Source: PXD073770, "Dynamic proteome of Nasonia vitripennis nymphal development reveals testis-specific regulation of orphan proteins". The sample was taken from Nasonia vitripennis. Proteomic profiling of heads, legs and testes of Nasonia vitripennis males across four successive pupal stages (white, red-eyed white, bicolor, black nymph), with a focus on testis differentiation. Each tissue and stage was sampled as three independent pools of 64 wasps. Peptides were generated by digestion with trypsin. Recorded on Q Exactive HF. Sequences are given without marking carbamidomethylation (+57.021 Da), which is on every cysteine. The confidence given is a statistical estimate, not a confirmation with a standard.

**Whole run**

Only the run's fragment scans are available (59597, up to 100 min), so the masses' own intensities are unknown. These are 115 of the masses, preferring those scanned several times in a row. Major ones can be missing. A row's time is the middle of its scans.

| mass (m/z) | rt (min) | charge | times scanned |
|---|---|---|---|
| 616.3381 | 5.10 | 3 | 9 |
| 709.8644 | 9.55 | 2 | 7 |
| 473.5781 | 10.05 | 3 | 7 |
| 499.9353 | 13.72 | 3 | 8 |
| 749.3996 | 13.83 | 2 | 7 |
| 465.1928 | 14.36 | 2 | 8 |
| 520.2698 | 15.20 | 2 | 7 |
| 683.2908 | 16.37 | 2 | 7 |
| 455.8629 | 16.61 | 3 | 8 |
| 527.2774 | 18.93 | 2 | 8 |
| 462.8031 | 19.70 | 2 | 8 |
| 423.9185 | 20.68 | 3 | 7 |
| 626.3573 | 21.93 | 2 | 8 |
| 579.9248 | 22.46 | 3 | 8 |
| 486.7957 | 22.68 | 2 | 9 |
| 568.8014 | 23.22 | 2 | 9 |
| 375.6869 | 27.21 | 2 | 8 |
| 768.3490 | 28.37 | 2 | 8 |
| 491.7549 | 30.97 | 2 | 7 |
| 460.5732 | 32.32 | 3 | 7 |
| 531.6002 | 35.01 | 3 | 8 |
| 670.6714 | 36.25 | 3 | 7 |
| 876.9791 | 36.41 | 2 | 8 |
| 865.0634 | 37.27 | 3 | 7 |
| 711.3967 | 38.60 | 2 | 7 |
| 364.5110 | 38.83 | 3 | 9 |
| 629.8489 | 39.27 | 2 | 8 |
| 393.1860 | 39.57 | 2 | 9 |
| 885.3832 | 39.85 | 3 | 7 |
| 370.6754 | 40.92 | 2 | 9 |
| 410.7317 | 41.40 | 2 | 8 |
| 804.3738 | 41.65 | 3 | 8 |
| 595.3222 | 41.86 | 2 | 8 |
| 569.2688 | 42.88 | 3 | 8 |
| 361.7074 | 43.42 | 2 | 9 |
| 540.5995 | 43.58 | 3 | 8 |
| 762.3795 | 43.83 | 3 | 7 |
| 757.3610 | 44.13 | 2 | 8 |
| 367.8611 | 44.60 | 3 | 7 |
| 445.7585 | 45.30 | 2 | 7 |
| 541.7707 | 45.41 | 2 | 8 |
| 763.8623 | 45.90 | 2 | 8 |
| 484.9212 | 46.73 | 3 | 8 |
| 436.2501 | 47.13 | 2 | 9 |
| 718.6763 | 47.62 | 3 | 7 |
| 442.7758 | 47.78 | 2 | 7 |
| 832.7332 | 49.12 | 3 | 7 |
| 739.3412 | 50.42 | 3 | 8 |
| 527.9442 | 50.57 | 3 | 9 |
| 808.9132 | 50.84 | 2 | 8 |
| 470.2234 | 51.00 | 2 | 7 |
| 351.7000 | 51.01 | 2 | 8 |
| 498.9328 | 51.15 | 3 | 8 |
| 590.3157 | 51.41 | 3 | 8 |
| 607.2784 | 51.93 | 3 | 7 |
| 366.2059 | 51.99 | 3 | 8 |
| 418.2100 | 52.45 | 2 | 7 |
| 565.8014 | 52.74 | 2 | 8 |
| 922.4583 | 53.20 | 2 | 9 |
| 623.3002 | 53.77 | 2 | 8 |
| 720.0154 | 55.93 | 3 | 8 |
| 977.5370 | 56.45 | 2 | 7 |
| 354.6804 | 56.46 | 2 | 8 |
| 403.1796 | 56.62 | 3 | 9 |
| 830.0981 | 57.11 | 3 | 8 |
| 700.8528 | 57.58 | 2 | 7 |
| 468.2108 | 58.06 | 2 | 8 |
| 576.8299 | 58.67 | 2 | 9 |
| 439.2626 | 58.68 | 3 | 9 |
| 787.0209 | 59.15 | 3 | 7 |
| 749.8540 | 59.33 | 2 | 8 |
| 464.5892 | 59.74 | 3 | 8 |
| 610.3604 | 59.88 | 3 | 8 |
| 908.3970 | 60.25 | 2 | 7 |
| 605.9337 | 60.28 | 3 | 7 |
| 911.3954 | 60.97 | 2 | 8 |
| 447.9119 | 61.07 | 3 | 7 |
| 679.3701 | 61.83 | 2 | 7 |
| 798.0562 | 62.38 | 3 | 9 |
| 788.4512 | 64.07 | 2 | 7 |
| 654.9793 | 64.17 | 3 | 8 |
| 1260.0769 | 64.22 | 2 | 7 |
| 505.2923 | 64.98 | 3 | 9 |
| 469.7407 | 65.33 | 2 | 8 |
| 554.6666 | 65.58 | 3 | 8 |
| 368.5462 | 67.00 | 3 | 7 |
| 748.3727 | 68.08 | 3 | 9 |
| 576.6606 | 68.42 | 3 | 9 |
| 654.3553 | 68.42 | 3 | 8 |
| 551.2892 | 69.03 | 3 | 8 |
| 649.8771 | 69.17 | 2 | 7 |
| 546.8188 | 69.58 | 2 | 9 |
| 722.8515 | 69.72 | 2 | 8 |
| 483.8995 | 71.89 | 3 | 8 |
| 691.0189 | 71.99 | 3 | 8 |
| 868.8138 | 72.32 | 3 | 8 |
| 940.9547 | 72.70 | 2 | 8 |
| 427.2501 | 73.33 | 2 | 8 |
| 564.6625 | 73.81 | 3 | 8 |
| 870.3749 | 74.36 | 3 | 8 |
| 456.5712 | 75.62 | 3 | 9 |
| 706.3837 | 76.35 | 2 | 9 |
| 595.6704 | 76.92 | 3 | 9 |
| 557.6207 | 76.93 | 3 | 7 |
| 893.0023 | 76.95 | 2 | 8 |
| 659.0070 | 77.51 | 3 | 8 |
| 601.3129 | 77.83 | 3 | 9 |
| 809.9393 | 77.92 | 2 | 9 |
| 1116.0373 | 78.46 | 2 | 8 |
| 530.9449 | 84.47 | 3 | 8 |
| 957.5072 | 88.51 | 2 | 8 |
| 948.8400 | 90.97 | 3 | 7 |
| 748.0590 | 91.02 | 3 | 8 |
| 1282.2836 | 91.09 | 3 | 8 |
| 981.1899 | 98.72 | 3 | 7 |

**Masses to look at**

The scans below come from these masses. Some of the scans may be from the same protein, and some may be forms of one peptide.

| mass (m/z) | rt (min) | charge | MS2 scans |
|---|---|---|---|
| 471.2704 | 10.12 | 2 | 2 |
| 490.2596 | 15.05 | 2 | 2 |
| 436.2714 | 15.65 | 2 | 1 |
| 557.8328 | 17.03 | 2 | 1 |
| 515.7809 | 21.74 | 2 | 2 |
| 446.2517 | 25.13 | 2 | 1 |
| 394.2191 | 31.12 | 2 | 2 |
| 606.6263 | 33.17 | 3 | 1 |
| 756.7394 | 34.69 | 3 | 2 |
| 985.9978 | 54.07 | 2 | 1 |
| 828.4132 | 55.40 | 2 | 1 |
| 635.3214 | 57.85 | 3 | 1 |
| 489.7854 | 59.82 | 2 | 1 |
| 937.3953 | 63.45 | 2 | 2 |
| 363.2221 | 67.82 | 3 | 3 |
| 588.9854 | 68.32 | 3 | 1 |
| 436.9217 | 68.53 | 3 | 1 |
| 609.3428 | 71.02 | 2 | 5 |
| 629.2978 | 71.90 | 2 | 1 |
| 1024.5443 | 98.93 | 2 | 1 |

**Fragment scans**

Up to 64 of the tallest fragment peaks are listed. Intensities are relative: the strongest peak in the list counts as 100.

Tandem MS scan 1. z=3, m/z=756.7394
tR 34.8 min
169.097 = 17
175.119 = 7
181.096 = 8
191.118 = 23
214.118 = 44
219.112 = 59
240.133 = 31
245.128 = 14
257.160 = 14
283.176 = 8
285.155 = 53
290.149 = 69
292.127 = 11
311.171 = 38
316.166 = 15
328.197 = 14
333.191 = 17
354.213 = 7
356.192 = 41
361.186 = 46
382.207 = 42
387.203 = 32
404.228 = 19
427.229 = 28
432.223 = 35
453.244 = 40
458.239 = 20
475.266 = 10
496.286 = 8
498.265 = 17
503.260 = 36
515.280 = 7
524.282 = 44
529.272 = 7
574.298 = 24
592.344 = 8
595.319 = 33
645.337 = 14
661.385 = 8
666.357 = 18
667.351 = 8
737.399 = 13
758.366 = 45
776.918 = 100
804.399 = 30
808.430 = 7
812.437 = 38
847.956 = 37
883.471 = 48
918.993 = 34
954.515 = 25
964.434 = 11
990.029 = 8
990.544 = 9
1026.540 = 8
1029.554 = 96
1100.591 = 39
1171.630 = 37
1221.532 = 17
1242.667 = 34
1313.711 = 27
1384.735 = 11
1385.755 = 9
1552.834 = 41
Call: FAAAAAAAAPAAAAAAPAAEKKEEK [0.99]
From: 60S acidic ribosomal protein P0 (100114285, A0A7M7QVV3)
Annotated peaks: internal-AP 169.097 | a(2) 191.118 | internal-AAA 214.118 | b(2) 219.112 | internal-AAP 240.133 | internal-AAAA 285.155 | b(3) 290.149 | internal-AAAP 311.171 | a(4) 333.191 | b(4) 361.186 | internal-PAAAA 382.207 | y(6)-17^2+ 387.203 | a(5) 404.228 | b(5) 432.223 | internal-PAAAAA 453.244 | y(8)-17^2+ 458.239 | a(6) 475.266 | b(6) 503.260 | y(9)^2+ 515.280 | b(7) 574.298 | b(8) 645.337 | y(5) 661.385 | y(16)^2+ 776.918 | y(17)^2+ 812.437 | y(18)^2+ 847.956 | y(19)^2+ 883.471 | y(20)^2+ 918.993 | y(21)^2+ 954.515 | y(22)^2+ 990.029 | b(13) 1026.540 | y(9) 1029.554 | y(10) 1100.591 | y(11) 1171.630 | y(12) 1242.667 | y(13) 1313.711 | y(14) 1384.735 | y(16) 1552.834

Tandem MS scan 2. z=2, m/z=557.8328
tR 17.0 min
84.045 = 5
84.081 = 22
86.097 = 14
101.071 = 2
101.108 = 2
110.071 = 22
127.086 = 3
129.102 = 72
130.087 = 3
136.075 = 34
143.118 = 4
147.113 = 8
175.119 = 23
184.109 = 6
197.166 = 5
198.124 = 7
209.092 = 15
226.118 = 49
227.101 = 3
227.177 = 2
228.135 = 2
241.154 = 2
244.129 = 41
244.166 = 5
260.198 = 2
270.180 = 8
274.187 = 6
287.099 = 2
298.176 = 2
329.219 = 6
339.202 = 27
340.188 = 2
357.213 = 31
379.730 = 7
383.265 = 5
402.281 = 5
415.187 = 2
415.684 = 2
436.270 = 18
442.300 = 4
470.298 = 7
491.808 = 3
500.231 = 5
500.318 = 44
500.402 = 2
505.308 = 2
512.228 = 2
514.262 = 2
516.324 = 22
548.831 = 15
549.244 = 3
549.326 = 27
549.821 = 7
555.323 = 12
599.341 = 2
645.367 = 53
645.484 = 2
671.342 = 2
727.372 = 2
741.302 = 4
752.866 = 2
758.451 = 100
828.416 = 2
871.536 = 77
Call: DKLLENKVR [0.99]
From: 60S acidic ribosomal protein P0 (100114285, A0A7M7QVV3)
Annotated peaks: imm E-18 84.045 | imm K-17 84.081 | imm L/I 86.097 | imm K 101.108 | y(1) 175.119 | b(2)-18 226.118 | b(2)-17 227.101 | internal-LL 227.177 | b(2) 244.129 | y(2) 274.187 | a(3) 329.219 | b(3)-18 339.202 | b(3)-17 340.188 | b(3) 357.213 | y(6)^2+ 379.730 | y(3) 402.281 | y(7)^2+ 436.270 | a(4) 442.300 | b(4) 470.298 | y(8)-17^2+ 491.808 | y(8)^2+ 500.318 | y(4) 516.324 | p-18^2+ 548.831 | b(5) 599.341 | y(5) 645.367 | y(6) 758.451 | y(7) 871.536

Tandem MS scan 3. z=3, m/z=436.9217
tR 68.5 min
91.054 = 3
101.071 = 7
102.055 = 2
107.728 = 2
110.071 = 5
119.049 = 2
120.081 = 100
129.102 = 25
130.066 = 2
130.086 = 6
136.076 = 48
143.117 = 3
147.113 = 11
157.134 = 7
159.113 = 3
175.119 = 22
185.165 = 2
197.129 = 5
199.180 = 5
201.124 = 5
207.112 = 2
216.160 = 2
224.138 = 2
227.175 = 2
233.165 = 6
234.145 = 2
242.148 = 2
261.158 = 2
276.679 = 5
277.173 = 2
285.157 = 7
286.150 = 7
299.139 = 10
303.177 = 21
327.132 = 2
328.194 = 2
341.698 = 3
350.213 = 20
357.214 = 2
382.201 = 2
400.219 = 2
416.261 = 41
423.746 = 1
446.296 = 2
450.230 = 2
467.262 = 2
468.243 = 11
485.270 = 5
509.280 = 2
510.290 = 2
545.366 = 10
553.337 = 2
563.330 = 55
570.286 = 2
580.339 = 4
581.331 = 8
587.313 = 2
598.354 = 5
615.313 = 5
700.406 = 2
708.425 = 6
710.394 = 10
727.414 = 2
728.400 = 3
Call: QLKDIFFLQR at M+1 [0.99]
From: Protein kinase domain-containing protein (100119808, A0A7M7PXK7)
Annotated peaks: a(1) 101.071 | imm F 120.081 | y(1) 175.119 | b(2)-18 224.138 | internal-IF-28 233.165 | b(2) 242.148 | internal-IF 261.158 | y(2)-17 286.150 | y(2) 303.177 | internal-LKD 357.214 | y(3) 416.261 | b(4)-18 467.262 | b(4)-17 468.243 | b(4) 485.270 | y(4) 563.330 | b(5)-18 580.339 | b(5)-17 581.331 | b(5) 598.354 | y(5) 710.394 | b(6)-18 727.414 | b(6)-17 728.400

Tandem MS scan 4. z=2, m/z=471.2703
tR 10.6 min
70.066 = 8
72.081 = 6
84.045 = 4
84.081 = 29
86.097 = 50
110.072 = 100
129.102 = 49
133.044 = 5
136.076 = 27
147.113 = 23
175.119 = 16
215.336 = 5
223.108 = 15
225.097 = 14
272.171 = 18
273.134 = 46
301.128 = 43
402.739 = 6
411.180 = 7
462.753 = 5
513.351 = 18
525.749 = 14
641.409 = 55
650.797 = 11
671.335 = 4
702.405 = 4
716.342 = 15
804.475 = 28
Call: HYQIKPR [0.99]
From: Alpha-tubulin N-acetyltransferase (A0A7M7IQ22)
Annotated peaks: imm P 70.066 | imm Q-17 84.045 | imm K-17 84.081 | imm L/I 86.097 | imm H 110.072 | imm Y 136.076 | y(1) 175.119 | y(2) 272.171 | a(2) 273.134 | b(2) 301.128 | y(6)^2+ 402.739 | b(3)-18 411.180 | p-17^2+ 462.753 | y(4) 513.351 | y(5) 641.409 | y(6) 804.475

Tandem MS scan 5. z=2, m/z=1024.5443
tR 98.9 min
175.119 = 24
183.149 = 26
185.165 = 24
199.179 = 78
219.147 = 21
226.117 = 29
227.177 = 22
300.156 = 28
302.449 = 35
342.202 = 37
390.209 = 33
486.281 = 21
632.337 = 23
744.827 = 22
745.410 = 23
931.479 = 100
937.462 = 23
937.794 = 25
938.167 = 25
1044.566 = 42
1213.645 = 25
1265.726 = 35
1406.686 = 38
Call: none found

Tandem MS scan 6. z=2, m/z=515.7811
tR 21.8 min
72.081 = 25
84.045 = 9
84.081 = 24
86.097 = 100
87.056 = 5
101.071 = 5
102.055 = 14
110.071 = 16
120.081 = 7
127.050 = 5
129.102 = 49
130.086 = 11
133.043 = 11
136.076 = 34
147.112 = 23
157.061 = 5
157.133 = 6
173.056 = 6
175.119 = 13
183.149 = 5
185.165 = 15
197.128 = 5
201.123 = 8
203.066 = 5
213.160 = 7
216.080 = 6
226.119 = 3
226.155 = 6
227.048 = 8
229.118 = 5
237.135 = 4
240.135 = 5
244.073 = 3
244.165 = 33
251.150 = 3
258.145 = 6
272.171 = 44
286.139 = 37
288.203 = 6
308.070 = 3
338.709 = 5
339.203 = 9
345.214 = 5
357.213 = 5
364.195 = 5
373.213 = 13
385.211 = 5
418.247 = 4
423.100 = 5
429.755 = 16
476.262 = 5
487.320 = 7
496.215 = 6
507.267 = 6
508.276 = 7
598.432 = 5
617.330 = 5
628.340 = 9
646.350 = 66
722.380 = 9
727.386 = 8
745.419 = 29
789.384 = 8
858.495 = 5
Call: GDLVEVRDK [0.99]
From: 60S acidic ribosomal protein P0 (100114285, A0A7M7QVV3)
Annotated peaks: imm V 72.081 | imm E-18 84.045 | imm K-17 84.081 | imm L/I 86.097 | imm E 102.055 | y(1)-18 129.102 | y(1)-17 130.086 | y(1) 147.112 | b(2) 173.056 | internal-LV-28 185.165 | internal-DL-28 201.123 | internal-LV 213.160 | internal-DL 229.118 | a(3) 258.145 | b(3) 286.139 | a(4) 357.213 | y(6)^2+ 373.213 | b(4) 385.211 | y(7)^2+ 429.755 | p-17^2+ 507.267 | y(5)-18 628.340 | y(5) 646.350 | y(6) 745.419 | y(7) 858.495

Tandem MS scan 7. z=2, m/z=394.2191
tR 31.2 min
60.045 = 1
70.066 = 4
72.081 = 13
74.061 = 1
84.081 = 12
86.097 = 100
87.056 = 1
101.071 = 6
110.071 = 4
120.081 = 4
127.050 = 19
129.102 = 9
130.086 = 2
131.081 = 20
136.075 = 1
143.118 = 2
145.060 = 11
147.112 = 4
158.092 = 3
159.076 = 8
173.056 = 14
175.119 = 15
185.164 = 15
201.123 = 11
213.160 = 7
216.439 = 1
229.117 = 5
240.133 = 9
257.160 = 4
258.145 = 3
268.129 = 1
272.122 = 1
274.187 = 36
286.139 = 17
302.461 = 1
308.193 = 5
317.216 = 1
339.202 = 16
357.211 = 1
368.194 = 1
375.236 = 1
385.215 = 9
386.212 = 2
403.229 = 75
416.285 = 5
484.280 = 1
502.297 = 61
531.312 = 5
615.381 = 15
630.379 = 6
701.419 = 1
Relative to scan 6, the neutral mass is about 243.12 Da lighter. Recurring here: scan 6's b(2) and b(3). Shifted by that mass, divided by the ion's charge: scan 6's y(5) to 403.229 (y(3) here), y(6) to 502.297 (y(4) here), y(7) to 615.381 (y(5) here), y(7)^2+ to 308.193 (y(5)^2+ here).
Call: GDLVEVR [0.99]
From: 60S acidic ribosomal protein P0 (100114285, A0A7M7QVV3)
Annotated peaks: imm V 72.081 | imm L/I 86.097 | a(2) 145.060 | y(1)-17 158.092 | b(2) 173.056 | y(1) 175.119 | internal-LV-28 185.164 | internal-DL-28 201.123 | internal-LV 213.160 | internal-DL 229.117 | y(2)-17 257.160 | a(3) 258.145 | b(3)-18 268.129 | y(2) 274.187 | b(3) 286.139 | y(5)^2+ 308.193 | y(3) 403.229 | y(4) 502.297 | y(5) 615.381

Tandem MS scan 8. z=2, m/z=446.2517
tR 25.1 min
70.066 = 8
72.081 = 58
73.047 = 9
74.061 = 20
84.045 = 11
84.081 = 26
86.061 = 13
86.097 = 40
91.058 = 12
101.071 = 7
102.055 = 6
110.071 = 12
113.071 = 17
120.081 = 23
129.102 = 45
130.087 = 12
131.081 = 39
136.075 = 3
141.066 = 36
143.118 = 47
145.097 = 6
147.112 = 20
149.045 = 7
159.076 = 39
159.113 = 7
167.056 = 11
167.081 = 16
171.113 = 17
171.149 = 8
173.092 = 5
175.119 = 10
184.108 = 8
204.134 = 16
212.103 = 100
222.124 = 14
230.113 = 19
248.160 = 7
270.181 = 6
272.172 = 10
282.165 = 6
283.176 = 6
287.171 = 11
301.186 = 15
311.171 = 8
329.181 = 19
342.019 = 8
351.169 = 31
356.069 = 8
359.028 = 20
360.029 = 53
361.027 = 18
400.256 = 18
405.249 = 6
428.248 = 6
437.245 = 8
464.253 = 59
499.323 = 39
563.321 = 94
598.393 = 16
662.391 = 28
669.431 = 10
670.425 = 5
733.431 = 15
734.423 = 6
Call: GTAVVLM[Oxidation]GK [0.99]
From: 60S acidic ribosomal protein P0 (100114285, A0A7M7QVV3)
Annotated peaks: imm V 72.081 | imm T 74.061 | imm K-17 84.081 | imm L/I 86.097 | y(1)-18 129.102 | y(1)-17 130.087 | a(2) 131.081 | b(2)-18 141.066 | internal-AV-28 143.118 | internal-TA-28 145.097 | y(1) 147.112 | b(2) 159.076 | internal-AV 171.113 | internal-TA 173.092 | y(2) 204.134 | b(3)-18 212.103 | b(3) 230.113 | internal-AVV 270.181 | y(5)^2+ 282.165 | y(3)-64 287.171 | a(4) 301.186 | b(4)-18 311.171 | b(4) 329.181 | y(3) 351.169 | a(5) 400.256 | b(5) 428.248 | p-18^2+ 437.245 | y(4) 464.253 | y(5)-64 499.323 | y(5) 563.321 | y(6)-64 598.393 | y(6) 662.391 | y(7)-64 669.431 | y(7) 733.431

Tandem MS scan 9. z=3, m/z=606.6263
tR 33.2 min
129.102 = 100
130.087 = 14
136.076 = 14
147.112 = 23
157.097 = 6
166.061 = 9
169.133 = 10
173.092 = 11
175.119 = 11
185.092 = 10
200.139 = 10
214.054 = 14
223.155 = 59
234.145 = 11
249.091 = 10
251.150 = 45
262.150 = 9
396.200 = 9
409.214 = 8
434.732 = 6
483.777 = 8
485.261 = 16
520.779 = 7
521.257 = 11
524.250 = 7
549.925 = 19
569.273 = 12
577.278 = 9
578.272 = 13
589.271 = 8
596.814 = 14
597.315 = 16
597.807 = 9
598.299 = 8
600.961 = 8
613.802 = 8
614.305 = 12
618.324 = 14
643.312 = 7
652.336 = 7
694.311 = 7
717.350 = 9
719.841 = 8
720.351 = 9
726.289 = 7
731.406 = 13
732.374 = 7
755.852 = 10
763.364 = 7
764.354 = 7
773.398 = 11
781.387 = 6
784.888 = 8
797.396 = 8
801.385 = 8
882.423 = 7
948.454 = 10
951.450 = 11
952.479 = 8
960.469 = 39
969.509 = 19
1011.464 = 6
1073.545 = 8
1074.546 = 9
Call: LGHGEEALETEKDFSR [0.90]
From: RNA helicase aquarius (100116368, A0A7M7ITH5)
Annotated peaks: y(1) 175.119 | y(2) 262.150 | y(3) 409.214 | y(4) 524.250 | y(14)^3+ 549.925 | y(10)^2+ 598.299 | p-17^3+ 600.961 | y(5) 652.336 | b(7) 694.311 | y(13)^2+ 755.852 | y(6)-18 763.364 | y(6)-17 764.354 | y(6) 781.387 | y(7) 882.423 | y(8) 1011.464

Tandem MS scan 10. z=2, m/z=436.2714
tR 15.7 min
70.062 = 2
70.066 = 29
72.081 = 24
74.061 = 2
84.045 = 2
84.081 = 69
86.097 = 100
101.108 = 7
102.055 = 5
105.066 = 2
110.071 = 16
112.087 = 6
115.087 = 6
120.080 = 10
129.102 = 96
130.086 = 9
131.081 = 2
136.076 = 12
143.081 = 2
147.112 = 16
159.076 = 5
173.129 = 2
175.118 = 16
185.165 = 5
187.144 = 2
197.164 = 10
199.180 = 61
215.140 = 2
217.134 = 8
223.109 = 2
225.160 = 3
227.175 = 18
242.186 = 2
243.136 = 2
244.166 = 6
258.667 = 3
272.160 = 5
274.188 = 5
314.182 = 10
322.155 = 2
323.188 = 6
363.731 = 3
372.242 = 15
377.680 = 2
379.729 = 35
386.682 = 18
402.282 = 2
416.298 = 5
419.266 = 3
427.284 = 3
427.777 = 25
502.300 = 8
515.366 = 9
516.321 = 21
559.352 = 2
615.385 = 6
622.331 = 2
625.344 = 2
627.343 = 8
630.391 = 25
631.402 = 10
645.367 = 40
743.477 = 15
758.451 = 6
Relative to scan 2, the neutral mass is about 243.12 Da lighter. The peaks in common include scan 2's y(1), y(2), y(3), y(4), y(5), y(6) and y(6)^2+. Shifted by that mass: that scan's b(4) to 227.175 (b(2) here).
Call: LLENKVR [0.99]
From: 60S acidic ribosomal protein P0 (100114285, A0A7M7QVV3)
Annotated peaks: imm V 72.081 | imm E-18 84.045 | imm K-17 84.081 | imm L/I 86.097 | imm K 101.108 | imm E 102.055 | imm R-17 112.087 | y(1) 175.118 | a(2) 199.180 | internal-LE-28 215.140 | b(2) 227.175 | internal-LE 243.136 | y(4)^2+ 258.667 | y(2) 274.188 | y(5)-18^2+ 314.182 | y(5)^2+ 323.188 | y(6)^2+ 379.729 | y(3) 402.282 | y(4) 516.321 | y(5) 645.367 | y(6) 758.451

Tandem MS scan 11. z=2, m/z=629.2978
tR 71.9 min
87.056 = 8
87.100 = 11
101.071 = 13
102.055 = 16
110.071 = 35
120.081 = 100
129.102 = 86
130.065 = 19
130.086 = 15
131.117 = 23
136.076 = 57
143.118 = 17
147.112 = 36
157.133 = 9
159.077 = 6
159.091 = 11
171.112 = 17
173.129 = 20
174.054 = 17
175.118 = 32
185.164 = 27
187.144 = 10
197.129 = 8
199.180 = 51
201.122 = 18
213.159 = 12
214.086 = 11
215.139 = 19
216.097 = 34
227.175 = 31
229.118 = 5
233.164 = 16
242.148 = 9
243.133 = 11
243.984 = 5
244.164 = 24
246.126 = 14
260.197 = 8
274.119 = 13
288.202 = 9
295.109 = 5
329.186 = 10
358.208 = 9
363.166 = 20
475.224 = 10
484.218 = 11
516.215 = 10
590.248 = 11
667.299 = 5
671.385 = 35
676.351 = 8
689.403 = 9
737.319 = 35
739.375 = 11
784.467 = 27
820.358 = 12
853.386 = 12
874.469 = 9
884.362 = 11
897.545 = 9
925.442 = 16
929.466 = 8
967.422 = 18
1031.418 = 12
Call: LLFM[Oxidation]FDENGR [0.99]
From: Alpha-tubulin N-acetyltransferase (A0A7M7IQ22)
Annotated peaks: imm N 87.056 | imm E 102.055 | imm F 120.081 | y(1) 175.118 | a(2) 199.180 | b(2) 227.175 | y(4) 475.224 | y(8)-64^2+ 484.218 | y(8)^2+ 516.215 | y(5) 590.248 | y(6) 737.319 | y(7)-64 820.358 | y(7) 884.362 | y(8)-64 967.422 | y(8) 1031.418

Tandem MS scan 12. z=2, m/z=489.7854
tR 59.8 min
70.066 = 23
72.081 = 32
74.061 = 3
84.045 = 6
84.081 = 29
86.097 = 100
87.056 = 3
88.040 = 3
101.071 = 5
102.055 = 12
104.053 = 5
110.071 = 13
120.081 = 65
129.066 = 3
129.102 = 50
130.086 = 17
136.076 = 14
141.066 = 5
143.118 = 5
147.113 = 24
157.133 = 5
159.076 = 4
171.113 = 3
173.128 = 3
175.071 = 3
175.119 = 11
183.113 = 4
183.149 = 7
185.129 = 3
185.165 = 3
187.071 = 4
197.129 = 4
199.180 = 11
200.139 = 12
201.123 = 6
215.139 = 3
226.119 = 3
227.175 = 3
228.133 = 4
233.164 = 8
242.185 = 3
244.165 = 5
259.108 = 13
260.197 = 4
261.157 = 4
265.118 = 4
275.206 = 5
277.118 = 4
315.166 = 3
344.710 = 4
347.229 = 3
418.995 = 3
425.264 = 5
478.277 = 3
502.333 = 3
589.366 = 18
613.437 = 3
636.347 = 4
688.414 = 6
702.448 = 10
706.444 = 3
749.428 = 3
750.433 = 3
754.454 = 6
Call: [Acetyl]-SFLSNLKK [0.99]
From: Protein kinase domain-containing protein (100119808, A0A7M7PXK7)
Annotated peaks: imm K-17 84.081 | imm L/I 86.097 | imm N 87.056 | a(1) 102.055 | imm F 120.081 | y(1)-18 129.102 | y(1)-17 130.086 | y(1) 147.113 | internal-LS-28 173.128 | internal-LS-18 183.113 | internal-NL-28 200.139 | internal-LS 201.123 | internal-NL 228.133 | internal-LK 242.185 | b(2)-18 259.108 | y(2) 275.206 | b(2) 277.118 | internal-LSN 315.166 | y(7)^2+ 425.264 | y(4) 502.333 | y(5) 589.366 | y(6) 702.448

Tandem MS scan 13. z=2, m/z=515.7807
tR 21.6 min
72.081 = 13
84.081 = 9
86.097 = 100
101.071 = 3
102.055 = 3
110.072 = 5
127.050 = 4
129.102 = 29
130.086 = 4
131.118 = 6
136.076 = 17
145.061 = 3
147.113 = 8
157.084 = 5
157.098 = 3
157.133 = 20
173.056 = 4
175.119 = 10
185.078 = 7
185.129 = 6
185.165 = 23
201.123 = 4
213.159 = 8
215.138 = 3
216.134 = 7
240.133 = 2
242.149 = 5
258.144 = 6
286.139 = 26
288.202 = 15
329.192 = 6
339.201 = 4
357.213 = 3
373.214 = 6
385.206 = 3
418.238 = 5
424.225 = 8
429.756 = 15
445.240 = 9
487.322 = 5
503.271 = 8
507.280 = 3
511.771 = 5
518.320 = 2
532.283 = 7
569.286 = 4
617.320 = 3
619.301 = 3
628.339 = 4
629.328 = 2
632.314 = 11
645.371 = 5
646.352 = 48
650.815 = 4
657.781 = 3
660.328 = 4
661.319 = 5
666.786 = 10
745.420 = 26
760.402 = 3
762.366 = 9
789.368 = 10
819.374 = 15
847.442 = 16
Same precursor as scan 6 and at about the same time. The peaks in common include that scan's b(2), b(3), b(4), y(1), y(5), y(6), y(6)^2+ and y(7)^2+.
Call: GDLVEVRDK [0.99]
From: 60S acidic ribosomal protein P0 (100114285, A0A7M7QVV3)
Annotated peaks: imm V 72.081 | imm K-17 84.081 | imm L/I 86.097 | imm E 102.055 | y(1)-18 129.102 | y(1)-17 130.086 | a(2) 145.061 | y(1) 147.113 | b(2) 173.056 | internal-LV-28 185.165 | internal-LV 213.159 | a(3) 258.144 | b(3) 286.139 | a(4) 357.213 | y(6)^2+ 373.214 | b(4) 385.206 | y(3) 418.238 | y(7)^2+ 429.756 | y(5)-18 628.339 | y(5)-17 629.328 | y(5) 646.352 | y(6) 745.420

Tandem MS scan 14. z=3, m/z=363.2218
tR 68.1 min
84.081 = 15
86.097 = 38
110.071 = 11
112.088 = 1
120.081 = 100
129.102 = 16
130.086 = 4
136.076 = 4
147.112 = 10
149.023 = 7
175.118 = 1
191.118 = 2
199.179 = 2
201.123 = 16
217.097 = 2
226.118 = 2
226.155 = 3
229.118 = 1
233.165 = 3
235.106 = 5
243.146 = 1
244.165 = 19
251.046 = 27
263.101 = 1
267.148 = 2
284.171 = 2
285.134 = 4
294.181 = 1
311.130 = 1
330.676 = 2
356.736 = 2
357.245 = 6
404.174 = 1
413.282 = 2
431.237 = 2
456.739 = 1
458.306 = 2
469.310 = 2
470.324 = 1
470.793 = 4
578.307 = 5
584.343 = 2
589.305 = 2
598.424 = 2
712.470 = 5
Call: FDINKLLPK [0.99]
From: Alpha-tubulin N-acetyltransferase (A0A7M7IQ22)
Annotated peaks: imm K-17 84.081 | imm L/I 86.097 | imm F 120.081 | y(1)-18 129.102 | y(1)-17 130.086 | y(1) 147.112 | internal-DI-28 201.123 | y(2)-18 226.155 | internal-DI 229.118 | a(2) 235.106 | internal-NK 243.146 | y(2) 244.165 | b(2) 263.101 | y(6)^2+ 356.736 | y(3) 357.245 | y(7)^2+ 413.282 | internal-INKL 469.310 | y(8)^2+ 470.793 | y(5) 598.424 | y(6) 712.470

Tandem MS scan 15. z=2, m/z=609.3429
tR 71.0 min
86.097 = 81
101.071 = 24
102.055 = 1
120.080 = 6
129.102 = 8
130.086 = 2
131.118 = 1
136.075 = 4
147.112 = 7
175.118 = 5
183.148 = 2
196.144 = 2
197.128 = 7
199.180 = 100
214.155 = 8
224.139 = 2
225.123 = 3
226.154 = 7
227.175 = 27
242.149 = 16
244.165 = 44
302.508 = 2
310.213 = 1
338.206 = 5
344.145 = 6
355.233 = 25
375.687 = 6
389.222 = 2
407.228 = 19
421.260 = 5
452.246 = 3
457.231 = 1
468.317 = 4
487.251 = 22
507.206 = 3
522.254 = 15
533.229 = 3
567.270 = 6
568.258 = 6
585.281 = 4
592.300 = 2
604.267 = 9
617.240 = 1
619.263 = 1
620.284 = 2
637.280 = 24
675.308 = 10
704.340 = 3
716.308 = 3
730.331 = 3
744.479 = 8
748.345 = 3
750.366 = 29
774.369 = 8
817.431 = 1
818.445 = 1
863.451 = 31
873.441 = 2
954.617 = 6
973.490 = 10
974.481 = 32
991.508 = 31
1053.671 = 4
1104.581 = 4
Call: LIQLLDDYPK [0.99]
From: 60S acidic ribosomal protein P0 (100114285, A0A7M7QVV3)
Annotated peaks: imm L/I 86.097 | imm Q 101.071 | y(1)-18 129.102 | y(1)-17 130.086 | imm Y 136.075 | y(1) 147.112 | a(2) 199.180 | internal-IQ-28 214.155 | y(2)-18 226.154 | b(2) 227.175 | internal-IQ 242.149 | y(2) 244.165 | b(3)-17 338.206 | internal-LDD 344.145 | b(3) 355.233 | y(6)^2+ 375.687 | y(3) 407.228 | internal-LLDD 457.231 | b(4) 468.317 | y(8)-18^2+ 487.251 | internal-LDDY 507.206 | y(4) 522.254 | y(5) 637.280 | y(6) 750.366 | y(7) 863.451 | y(8)-18 973.490 | y(8)-17 974.481 | y(8) 991.508 | y(9) 1104.581

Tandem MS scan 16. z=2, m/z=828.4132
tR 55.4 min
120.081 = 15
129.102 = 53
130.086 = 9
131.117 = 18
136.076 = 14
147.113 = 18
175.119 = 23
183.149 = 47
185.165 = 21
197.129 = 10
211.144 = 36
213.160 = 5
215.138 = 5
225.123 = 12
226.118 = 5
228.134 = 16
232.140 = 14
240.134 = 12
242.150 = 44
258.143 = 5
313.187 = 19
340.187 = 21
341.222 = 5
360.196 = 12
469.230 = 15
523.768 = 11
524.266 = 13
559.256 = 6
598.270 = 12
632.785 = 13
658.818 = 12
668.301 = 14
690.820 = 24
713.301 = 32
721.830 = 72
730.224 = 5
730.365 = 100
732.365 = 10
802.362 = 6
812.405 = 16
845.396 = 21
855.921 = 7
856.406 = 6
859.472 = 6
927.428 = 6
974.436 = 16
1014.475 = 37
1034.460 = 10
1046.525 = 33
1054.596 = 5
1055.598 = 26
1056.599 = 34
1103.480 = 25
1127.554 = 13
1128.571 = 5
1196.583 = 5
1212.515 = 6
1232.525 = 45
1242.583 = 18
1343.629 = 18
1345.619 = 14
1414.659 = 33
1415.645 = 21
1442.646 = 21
Call: LQATDISDSYTNSLK [0.99]
From: S1 motif domain-containing protein (A0A7M7G0Z2)
Annotated peaks: y(1)-18 129.102 | y(1)-17 130.086 | imm Y 136.076 | y(1) 147.113 | b(2)-17 225.123 | b(2) 242.150 | b(3) 313.187 | y(7) 812.405 | y(8) 927.428 | y(9) 1014.475 | y(10) 1127.554 | y(11) 1242.583 | y(12) 1343.629 | y(13) 1414.659
Probably co-isolated: IVPLEEEDPCIQGR/2 at m/z 827.91, with y(1) 175.119 | b(2) 213.160 | y(2) 232.140 | y(3) 360.196 | y(6) 730.365 | y(7) 845.396 | y(8) 974.436 | y(9) 1103.480 | y(10) 1232.525 | y(12) 1442.646

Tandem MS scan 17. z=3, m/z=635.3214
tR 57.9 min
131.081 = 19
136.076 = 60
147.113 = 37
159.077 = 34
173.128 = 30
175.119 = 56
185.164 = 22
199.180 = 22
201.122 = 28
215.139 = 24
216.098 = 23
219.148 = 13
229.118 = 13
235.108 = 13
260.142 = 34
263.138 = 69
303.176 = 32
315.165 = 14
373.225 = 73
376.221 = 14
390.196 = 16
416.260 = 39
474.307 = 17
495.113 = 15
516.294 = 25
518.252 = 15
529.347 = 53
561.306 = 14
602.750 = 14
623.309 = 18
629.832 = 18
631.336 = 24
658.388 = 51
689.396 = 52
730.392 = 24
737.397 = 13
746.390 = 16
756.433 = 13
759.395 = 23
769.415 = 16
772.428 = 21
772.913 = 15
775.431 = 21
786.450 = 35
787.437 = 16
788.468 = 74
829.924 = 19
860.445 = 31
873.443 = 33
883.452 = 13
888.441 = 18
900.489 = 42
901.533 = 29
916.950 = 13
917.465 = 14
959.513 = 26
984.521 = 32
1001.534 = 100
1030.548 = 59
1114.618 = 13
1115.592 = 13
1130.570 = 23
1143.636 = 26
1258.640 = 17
Call: ASSDATIKELEQLQNEK [0.90]
From: Protein kinase domain-containing protein (100119808, A0A7M7PXK7)
Annotated peaks: a(2) 131.081 | y(1) 147.113 | b(2) 159.077 | y(3) 390.196 | y(4) 518.252 | y(10)^2+ 629.832 | y(5) 631.336 | y(6) 759.395 | y(13)^2+ 772.428 | y(14)^2+ 829.924 | y(15)^2+ 873.443 | y(7) 888.441 | y(16)^2+ 916.950 | y(8) 1001.534 | y(9) 1130.570 | y(10) 1258.640
Probably co-isolated: KVFVSQVITNQELIQR/3 at m/z 634.70, with y(1) 175.119 | y(2) 303.176 | y(3) 416.260 | b(4) 474.307 | y(5) 658.388 | b(6) 689.396 | y(7) 900.489 | y(9) 1114.618

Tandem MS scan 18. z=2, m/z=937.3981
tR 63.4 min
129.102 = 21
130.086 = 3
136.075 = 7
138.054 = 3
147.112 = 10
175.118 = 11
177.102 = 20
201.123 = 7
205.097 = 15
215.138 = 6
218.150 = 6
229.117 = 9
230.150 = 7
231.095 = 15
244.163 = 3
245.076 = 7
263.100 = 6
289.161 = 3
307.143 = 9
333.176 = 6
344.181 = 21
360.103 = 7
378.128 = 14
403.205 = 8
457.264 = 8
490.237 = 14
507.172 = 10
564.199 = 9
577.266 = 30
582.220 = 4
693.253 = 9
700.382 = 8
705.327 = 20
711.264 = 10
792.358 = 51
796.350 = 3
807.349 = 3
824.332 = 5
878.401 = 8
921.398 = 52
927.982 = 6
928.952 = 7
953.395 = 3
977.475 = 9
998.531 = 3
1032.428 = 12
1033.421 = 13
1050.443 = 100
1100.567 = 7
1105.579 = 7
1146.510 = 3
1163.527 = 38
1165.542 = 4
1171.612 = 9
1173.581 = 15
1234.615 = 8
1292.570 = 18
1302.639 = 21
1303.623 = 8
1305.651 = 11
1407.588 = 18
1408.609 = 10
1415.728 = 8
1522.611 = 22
Call: GFFDDEIEESQSSNNR [0.99]
From: Alpha-tubulin N-acetyltransferase (A0A7M7IQ22)
Annotated peaks: y(1) 175.118 | a(2) 177.102 | b(2) 205.097 | internal-DE 245.076 | internal-FD 263.100 | y(2) 289.161 | internal-DDE 360.103 | internal-FDD 378.128 | y(3) 403.205 | y(4) 490.237 | internal-FDDE 507.172 | y(5) 577.266 | b(5) 582.220 | b(6)-18 693.253 | y(6) 705.327 | b(6) 711.264 | y(7) 792.358 | y(8) 921.398 | b(8) 953.395 | y(9)-18 1032.428 | y(9)-17 1033.421 | y(9) 1050.443 | y(10)-17 1146.510 | y(10) 1163.527 | y(11) 1292.570 | y(12) 1407.588 | y(13) 1522.611
Probably co-isolated: TEIILMATHTQSVLGEK/2 at m/z 936.00, with y(1) 147.112 | b(2) 231.095 | y(3) 333.176 | b(3) 344.181 | b(4) 457.264 | y(9) 998.531

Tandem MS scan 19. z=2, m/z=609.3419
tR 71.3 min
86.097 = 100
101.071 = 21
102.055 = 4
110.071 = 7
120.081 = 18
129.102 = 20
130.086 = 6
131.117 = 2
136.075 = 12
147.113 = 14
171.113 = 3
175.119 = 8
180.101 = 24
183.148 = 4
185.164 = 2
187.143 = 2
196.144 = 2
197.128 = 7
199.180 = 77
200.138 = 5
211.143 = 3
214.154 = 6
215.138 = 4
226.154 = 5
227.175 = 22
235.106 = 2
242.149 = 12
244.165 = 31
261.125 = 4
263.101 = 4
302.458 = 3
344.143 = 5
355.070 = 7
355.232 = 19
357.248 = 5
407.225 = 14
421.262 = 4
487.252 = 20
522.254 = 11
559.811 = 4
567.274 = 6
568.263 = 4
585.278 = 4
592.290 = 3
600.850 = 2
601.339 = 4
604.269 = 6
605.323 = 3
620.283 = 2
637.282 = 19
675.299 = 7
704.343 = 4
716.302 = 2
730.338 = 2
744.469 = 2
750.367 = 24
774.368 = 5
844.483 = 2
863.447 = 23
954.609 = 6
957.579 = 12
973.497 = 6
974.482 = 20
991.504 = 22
The same precursor as scan 15 and at about the same time. Shared peaks include scan 15's y(1), y(2), y(3), y(4), y(5), y(6), y(7) and y(8).
Call: LIQLLDDYPK [0.99]
From: 60S acidic ribosomal protein P0 (100114285, A0A7M7QVV3)
Annotated peaks: imm L/I 86.097 | imm Q 101.071 | y(1)-18 129.102 | y(1)-17 130.086 | imm Y 136.075 | y(1) 147.113 | a(2) 199.180 | internal-IQ-28 214.154 | y(2)-18 226.154 | b(2) 227.175 | internal-IQ 242.149 | y(2) 244.165 | internal-YP 261.125 | internal-LDD 344.143 | b(3) 355.232 | y(3) 407.225 | y(8)-18^2+ 487.252 | y(4) 522.254 | y(5) 637.282 | y(6) 750.367 | y(7) 863.447 | y(8)-18 973.497 | y(8)-17 974.482 | y(8) 991.504

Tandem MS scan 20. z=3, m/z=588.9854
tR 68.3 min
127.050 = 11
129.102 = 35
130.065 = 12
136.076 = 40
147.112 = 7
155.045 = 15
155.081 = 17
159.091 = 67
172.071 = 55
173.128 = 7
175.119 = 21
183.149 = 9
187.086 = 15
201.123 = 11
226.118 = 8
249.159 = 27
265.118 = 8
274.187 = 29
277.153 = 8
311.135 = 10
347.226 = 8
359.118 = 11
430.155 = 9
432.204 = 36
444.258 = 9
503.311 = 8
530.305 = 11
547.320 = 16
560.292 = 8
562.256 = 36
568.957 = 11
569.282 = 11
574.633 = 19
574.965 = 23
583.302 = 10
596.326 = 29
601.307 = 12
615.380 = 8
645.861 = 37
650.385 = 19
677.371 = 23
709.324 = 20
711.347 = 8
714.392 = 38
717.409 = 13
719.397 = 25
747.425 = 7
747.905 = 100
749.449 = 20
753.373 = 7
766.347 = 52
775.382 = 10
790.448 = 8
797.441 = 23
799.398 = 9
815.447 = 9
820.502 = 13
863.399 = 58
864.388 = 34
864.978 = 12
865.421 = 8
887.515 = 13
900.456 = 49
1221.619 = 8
Compared with scan 7, this peptide measures about 977.51 Da heavier. Shared peaks include that scan's y(1), y(2) and y(5).
Call: GNVGFVFTRGDLVEVR [0.99]
From: 60S acidic ribosomal protein P0 (100114285, A0A7M7QVV3)
Annotated peaks: b(2)-17 155.045 | b(2) 172.071 | y(1) 175.119 | y(2) 274.187 | b(4)-17 311.135 | y(10)^2+ 596.326 | y(5) 615.380 | y(11)^2+ 645.861 | y(12)^2+ 719.397 | y(13)^2+ 747.905 | y(14)^2+ 797.441
Probably co-isolated: KGPNGFLWPGFGENSR/3 at m/z 588.29, with y(5) 562.256 | b(6) 601.307 | y(6) 709.324 | b(7) 714.392 | y(7) 766.347 | y(8) 863.399

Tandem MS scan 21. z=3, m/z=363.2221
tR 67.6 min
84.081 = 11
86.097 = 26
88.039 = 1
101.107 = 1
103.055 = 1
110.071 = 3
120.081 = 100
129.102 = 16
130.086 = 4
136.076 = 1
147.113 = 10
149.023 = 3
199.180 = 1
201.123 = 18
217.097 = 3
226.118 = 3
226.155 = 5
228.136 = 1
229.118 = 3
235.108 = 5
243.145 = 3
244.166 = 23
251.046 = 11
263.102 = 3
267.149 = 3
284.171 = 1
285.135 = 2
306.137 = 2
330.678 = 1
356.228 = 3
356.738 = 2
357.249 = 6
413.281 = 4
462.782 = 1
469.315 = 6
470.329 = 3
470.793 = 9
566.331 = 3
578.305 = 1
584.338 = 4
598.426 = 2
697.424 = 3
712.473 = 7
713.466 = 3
The same precursor as scan 14 and at about the same time. Recurring here: scan 14's y(1), y(2), y(3), y(5), y(6), y(6)^2+, y(7)^2+ and y(8)^2+.
Call: FDINKLLPK [0.99]
From: Alpha-tubulin N-acetyltransferase (A0A7M7IQ22)
Annotated peaks: imm K-17 84.081 | imm L/I 86.097 | imm D 88.039 | imm K 101.107 | imm F 120.081 | y(1)-18 129.102 | y(1)-17 130.086 | y(1) 147.113 | internal-DI-28 201.123 | y(2)-18 226.155 | internal-DI 229.118 | a(2) 235.108 | internal-NK 243.145 | y(2) 244.166 | b(2) 263.102 | internal-INK 356.228 | y(6)^2+ 356.738 | y(3) 357.249 | y(7)^2+ 413.281 | internal-INKL 469.315 | y(4) 470.329 | y(8)^2+ 470.793 | y(5) 598.426 | y(6) 712.473

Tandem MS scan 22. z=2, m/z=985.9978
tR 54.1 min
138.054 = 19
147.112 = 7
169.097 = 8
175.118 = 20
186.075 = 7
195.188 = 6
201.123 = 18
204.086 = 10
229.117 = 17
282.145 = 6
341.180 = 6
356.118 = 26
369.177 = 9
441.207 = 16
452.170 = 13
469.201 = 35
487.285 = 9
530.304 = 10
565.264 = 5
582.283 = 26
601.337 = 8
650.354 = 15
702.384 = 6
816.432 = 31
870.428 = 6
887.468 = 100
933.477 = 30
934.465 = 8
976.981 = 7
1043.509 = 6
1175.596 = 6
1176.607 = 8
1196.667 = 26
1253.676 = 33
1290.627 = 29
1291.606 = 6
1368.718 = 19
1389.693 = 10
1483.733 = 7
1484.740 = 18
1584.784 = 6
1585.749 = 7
Call: EVASTDDGPLVANTAQNLR [0.90]
From: S1 motif domain-containing protein (A0A7M7G0Z2)
Annotated peaks: y(1) 175.118 | a(2) 201.123 | b(2) 229.117 | b(3)-18 282.145 | b(4)-18 369.177 | y(4) 530.304 | y(5) 601.337 | y(6) 702.384 | y(7) 816.432 | y(8)-17 870.428 | y(8) 887.468 | p-18^2+ 976.981 | y(11) 1196.667 | y(12) 1253.676 | y(13) 1368.718 | y(14) 1483.733 | y(15) 1584.784

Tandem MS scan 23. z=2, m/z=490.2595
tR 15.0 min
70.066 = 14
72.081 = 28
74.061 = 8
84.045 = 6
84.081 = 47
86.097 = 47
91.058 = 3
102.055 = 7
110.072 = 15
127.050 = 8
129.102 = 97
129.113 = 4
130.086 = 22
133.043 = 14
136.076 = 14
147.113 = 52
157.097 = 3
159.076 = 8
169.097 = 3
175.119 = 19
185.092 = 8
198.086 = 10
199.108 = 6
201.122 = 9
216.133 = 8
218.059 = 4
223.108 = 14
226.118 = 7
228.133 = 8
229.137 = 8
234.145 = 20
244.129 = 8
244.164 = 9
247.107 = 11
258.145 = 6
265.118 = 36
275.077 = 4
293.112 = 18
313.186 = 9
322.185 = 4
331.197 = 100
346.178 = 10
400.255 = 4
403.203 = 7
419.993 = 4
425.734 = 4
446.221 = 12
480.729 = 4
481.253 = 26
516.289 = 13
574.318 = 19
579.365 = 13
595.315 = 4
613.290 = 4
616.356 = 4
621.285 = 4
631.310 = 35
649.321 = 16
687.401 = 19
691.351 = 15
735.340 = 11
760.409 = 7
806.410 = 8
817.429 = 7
Call: EYIKDPSK [0.99]
From: 60S acidic ribosomal protein P0 (100114285, A0A7M7QVV3)
Annotated peaks: imm P 70.066 | imm E-18 84.045 | imm K-17 84.081 | imm L/I 86.097 | a(1) 102.055 | y(1)-18 129.102 | y(1)-17 130.086 | imm Y 136.076 | y(1) 147.113 | internal-PS-28 157.097 | internal-PS 185.092 | y(2)-18 216.133 | y(2) 234.145 | internal-KD 244.129 | a(2) 265.118 | b(2) 293.112 | y(3)-18 313.186 | y(3) 331.197 | y(7)^2+ 425.734 | y(4) 446.221 | p-18^2+ 481.253 | y(5) 574.318 | b(5)-18 631.310 | b(5) 649.321 | y(6) 687.401

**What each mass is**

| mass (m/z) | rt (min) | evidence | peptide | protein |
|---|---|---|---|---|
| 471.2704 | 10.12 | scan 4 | HYQIKPR | Alpha-tubulin N-acetyltransferase (A0A7M7IQ22) |
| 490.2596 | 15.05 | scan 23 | EYIKDPSK | 60S acidic ribosomal protein P0 (A0A7M7QVV3) |
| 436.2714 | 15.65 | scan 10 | LLENKVR | 60S acidic ribosomal protein P0 (A0A7M7QVV3) |
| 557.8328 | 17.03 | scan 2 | DKLLENKVR | 60S acidic ribosomal protein P0 (A0A7M7QVV3) |
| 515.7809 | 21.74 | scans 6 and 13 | GDLVEVRDK | 60S acidic ribosomal protein P0 (A0A7M7QVV3) |
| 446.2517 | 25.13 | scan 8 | GTAVVLM[Oxidation]GK | 60S acidic ribosomal protein P0 (A0A7M7QVV3) |
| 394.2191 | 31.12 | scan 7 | GDLVEVR | 60S acidic ribosomal protein P0 (A0A7M7QVV3) |
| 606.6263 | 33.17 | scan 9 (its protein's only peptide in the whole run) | LGHGEEALETEKDFSR | RNA helicase aquarius (A0A7M7ITH5) (rests on one peptide) |
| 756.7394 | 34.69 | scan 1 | FAAAAAAAAPAAAAAAPAAEKKEEK | 60S acidic ribosomal protein P0 (A0A7M7QVV3) |
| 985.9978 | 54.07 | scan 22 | EVASTDDGPLVANTAQNLR | S1 motif domain-containing protein (A0A7M7G0Z2) |
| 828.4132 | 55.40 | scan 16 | LQATDISDSYTNSLK | S1 motif domain-containing protein (A0A7M7G0Z2) |
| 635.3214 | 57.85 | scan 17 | ASSDATIKELEQLQNEK | Protein kinase domain-containing protein (A0A7M7PXK7) |
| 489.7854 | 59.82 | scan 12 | [Acetyl]-SFLSNLKK | Protein kinase domain-containing protein (A0A7M7PXK7) |
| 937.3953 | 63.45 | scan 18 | GFFDDEIEESQSSNNR | Alpha-tubulin N-acetyltransferase (A0A7M7IQ22) |
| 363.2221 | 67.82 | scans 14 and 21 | FDINKLLPK | Alpha-tubulin N-acetyltransferase (A0A7M7IQ22) |
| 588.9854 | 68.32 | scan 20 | GNVGFVFTRGDLVEVR | 60S acidic ribosomal protein P0 (A0A7M7QVV3) |
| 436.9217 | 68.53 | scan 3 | QLKDIFFLQR at M+1 | Protein kinase domain-containing protein (A0A7M7PXK7) |
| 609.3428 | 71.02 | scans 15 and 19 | LIQLLDDYPK | 60S acidic ribosomal protein P0 (A0A7M7QVV3) |
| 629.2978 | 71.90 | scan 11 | LLFM[Oxidation]FDENGR | Alpha-tubulin N-acetyltransferase (A0A7M7IQ22) |
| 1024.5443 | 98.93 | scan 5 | unknown | - |

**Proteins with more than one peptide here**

- Scans 1, 2, 6, 7, 8, 10, 13, 15, 19, 20 and 23: 9 peptides of 60S acidic ribosomal protein P0 (100114285, A0A7M7QVV3). These scans cover residues 17-26, 49-57, 84-108 and 267-299 of its 316 residues.
- Scans 3, 12 and 17: 3 peptides of Protein kinase domain-containing protein (100119808, A0A7M7PXK7). These scans cover residues 2-9, 1348-1357 and 1459-1475 of its 1633 residues.
- Scans 4, 11, 14, 18 and 21: 4 peptides of Alpha-tubulin N-acetyltransferase (A0A7M7IQ22). These scans cover residues 5-13, 100-116 and 185-200 of its 388 residues.
- Scans 16 and 22: 2 peptides of S1 motif domain-containing protein (A0A7M7G0Z2). These scans cover residues 42-60 and 94-108 of its 1396 residues.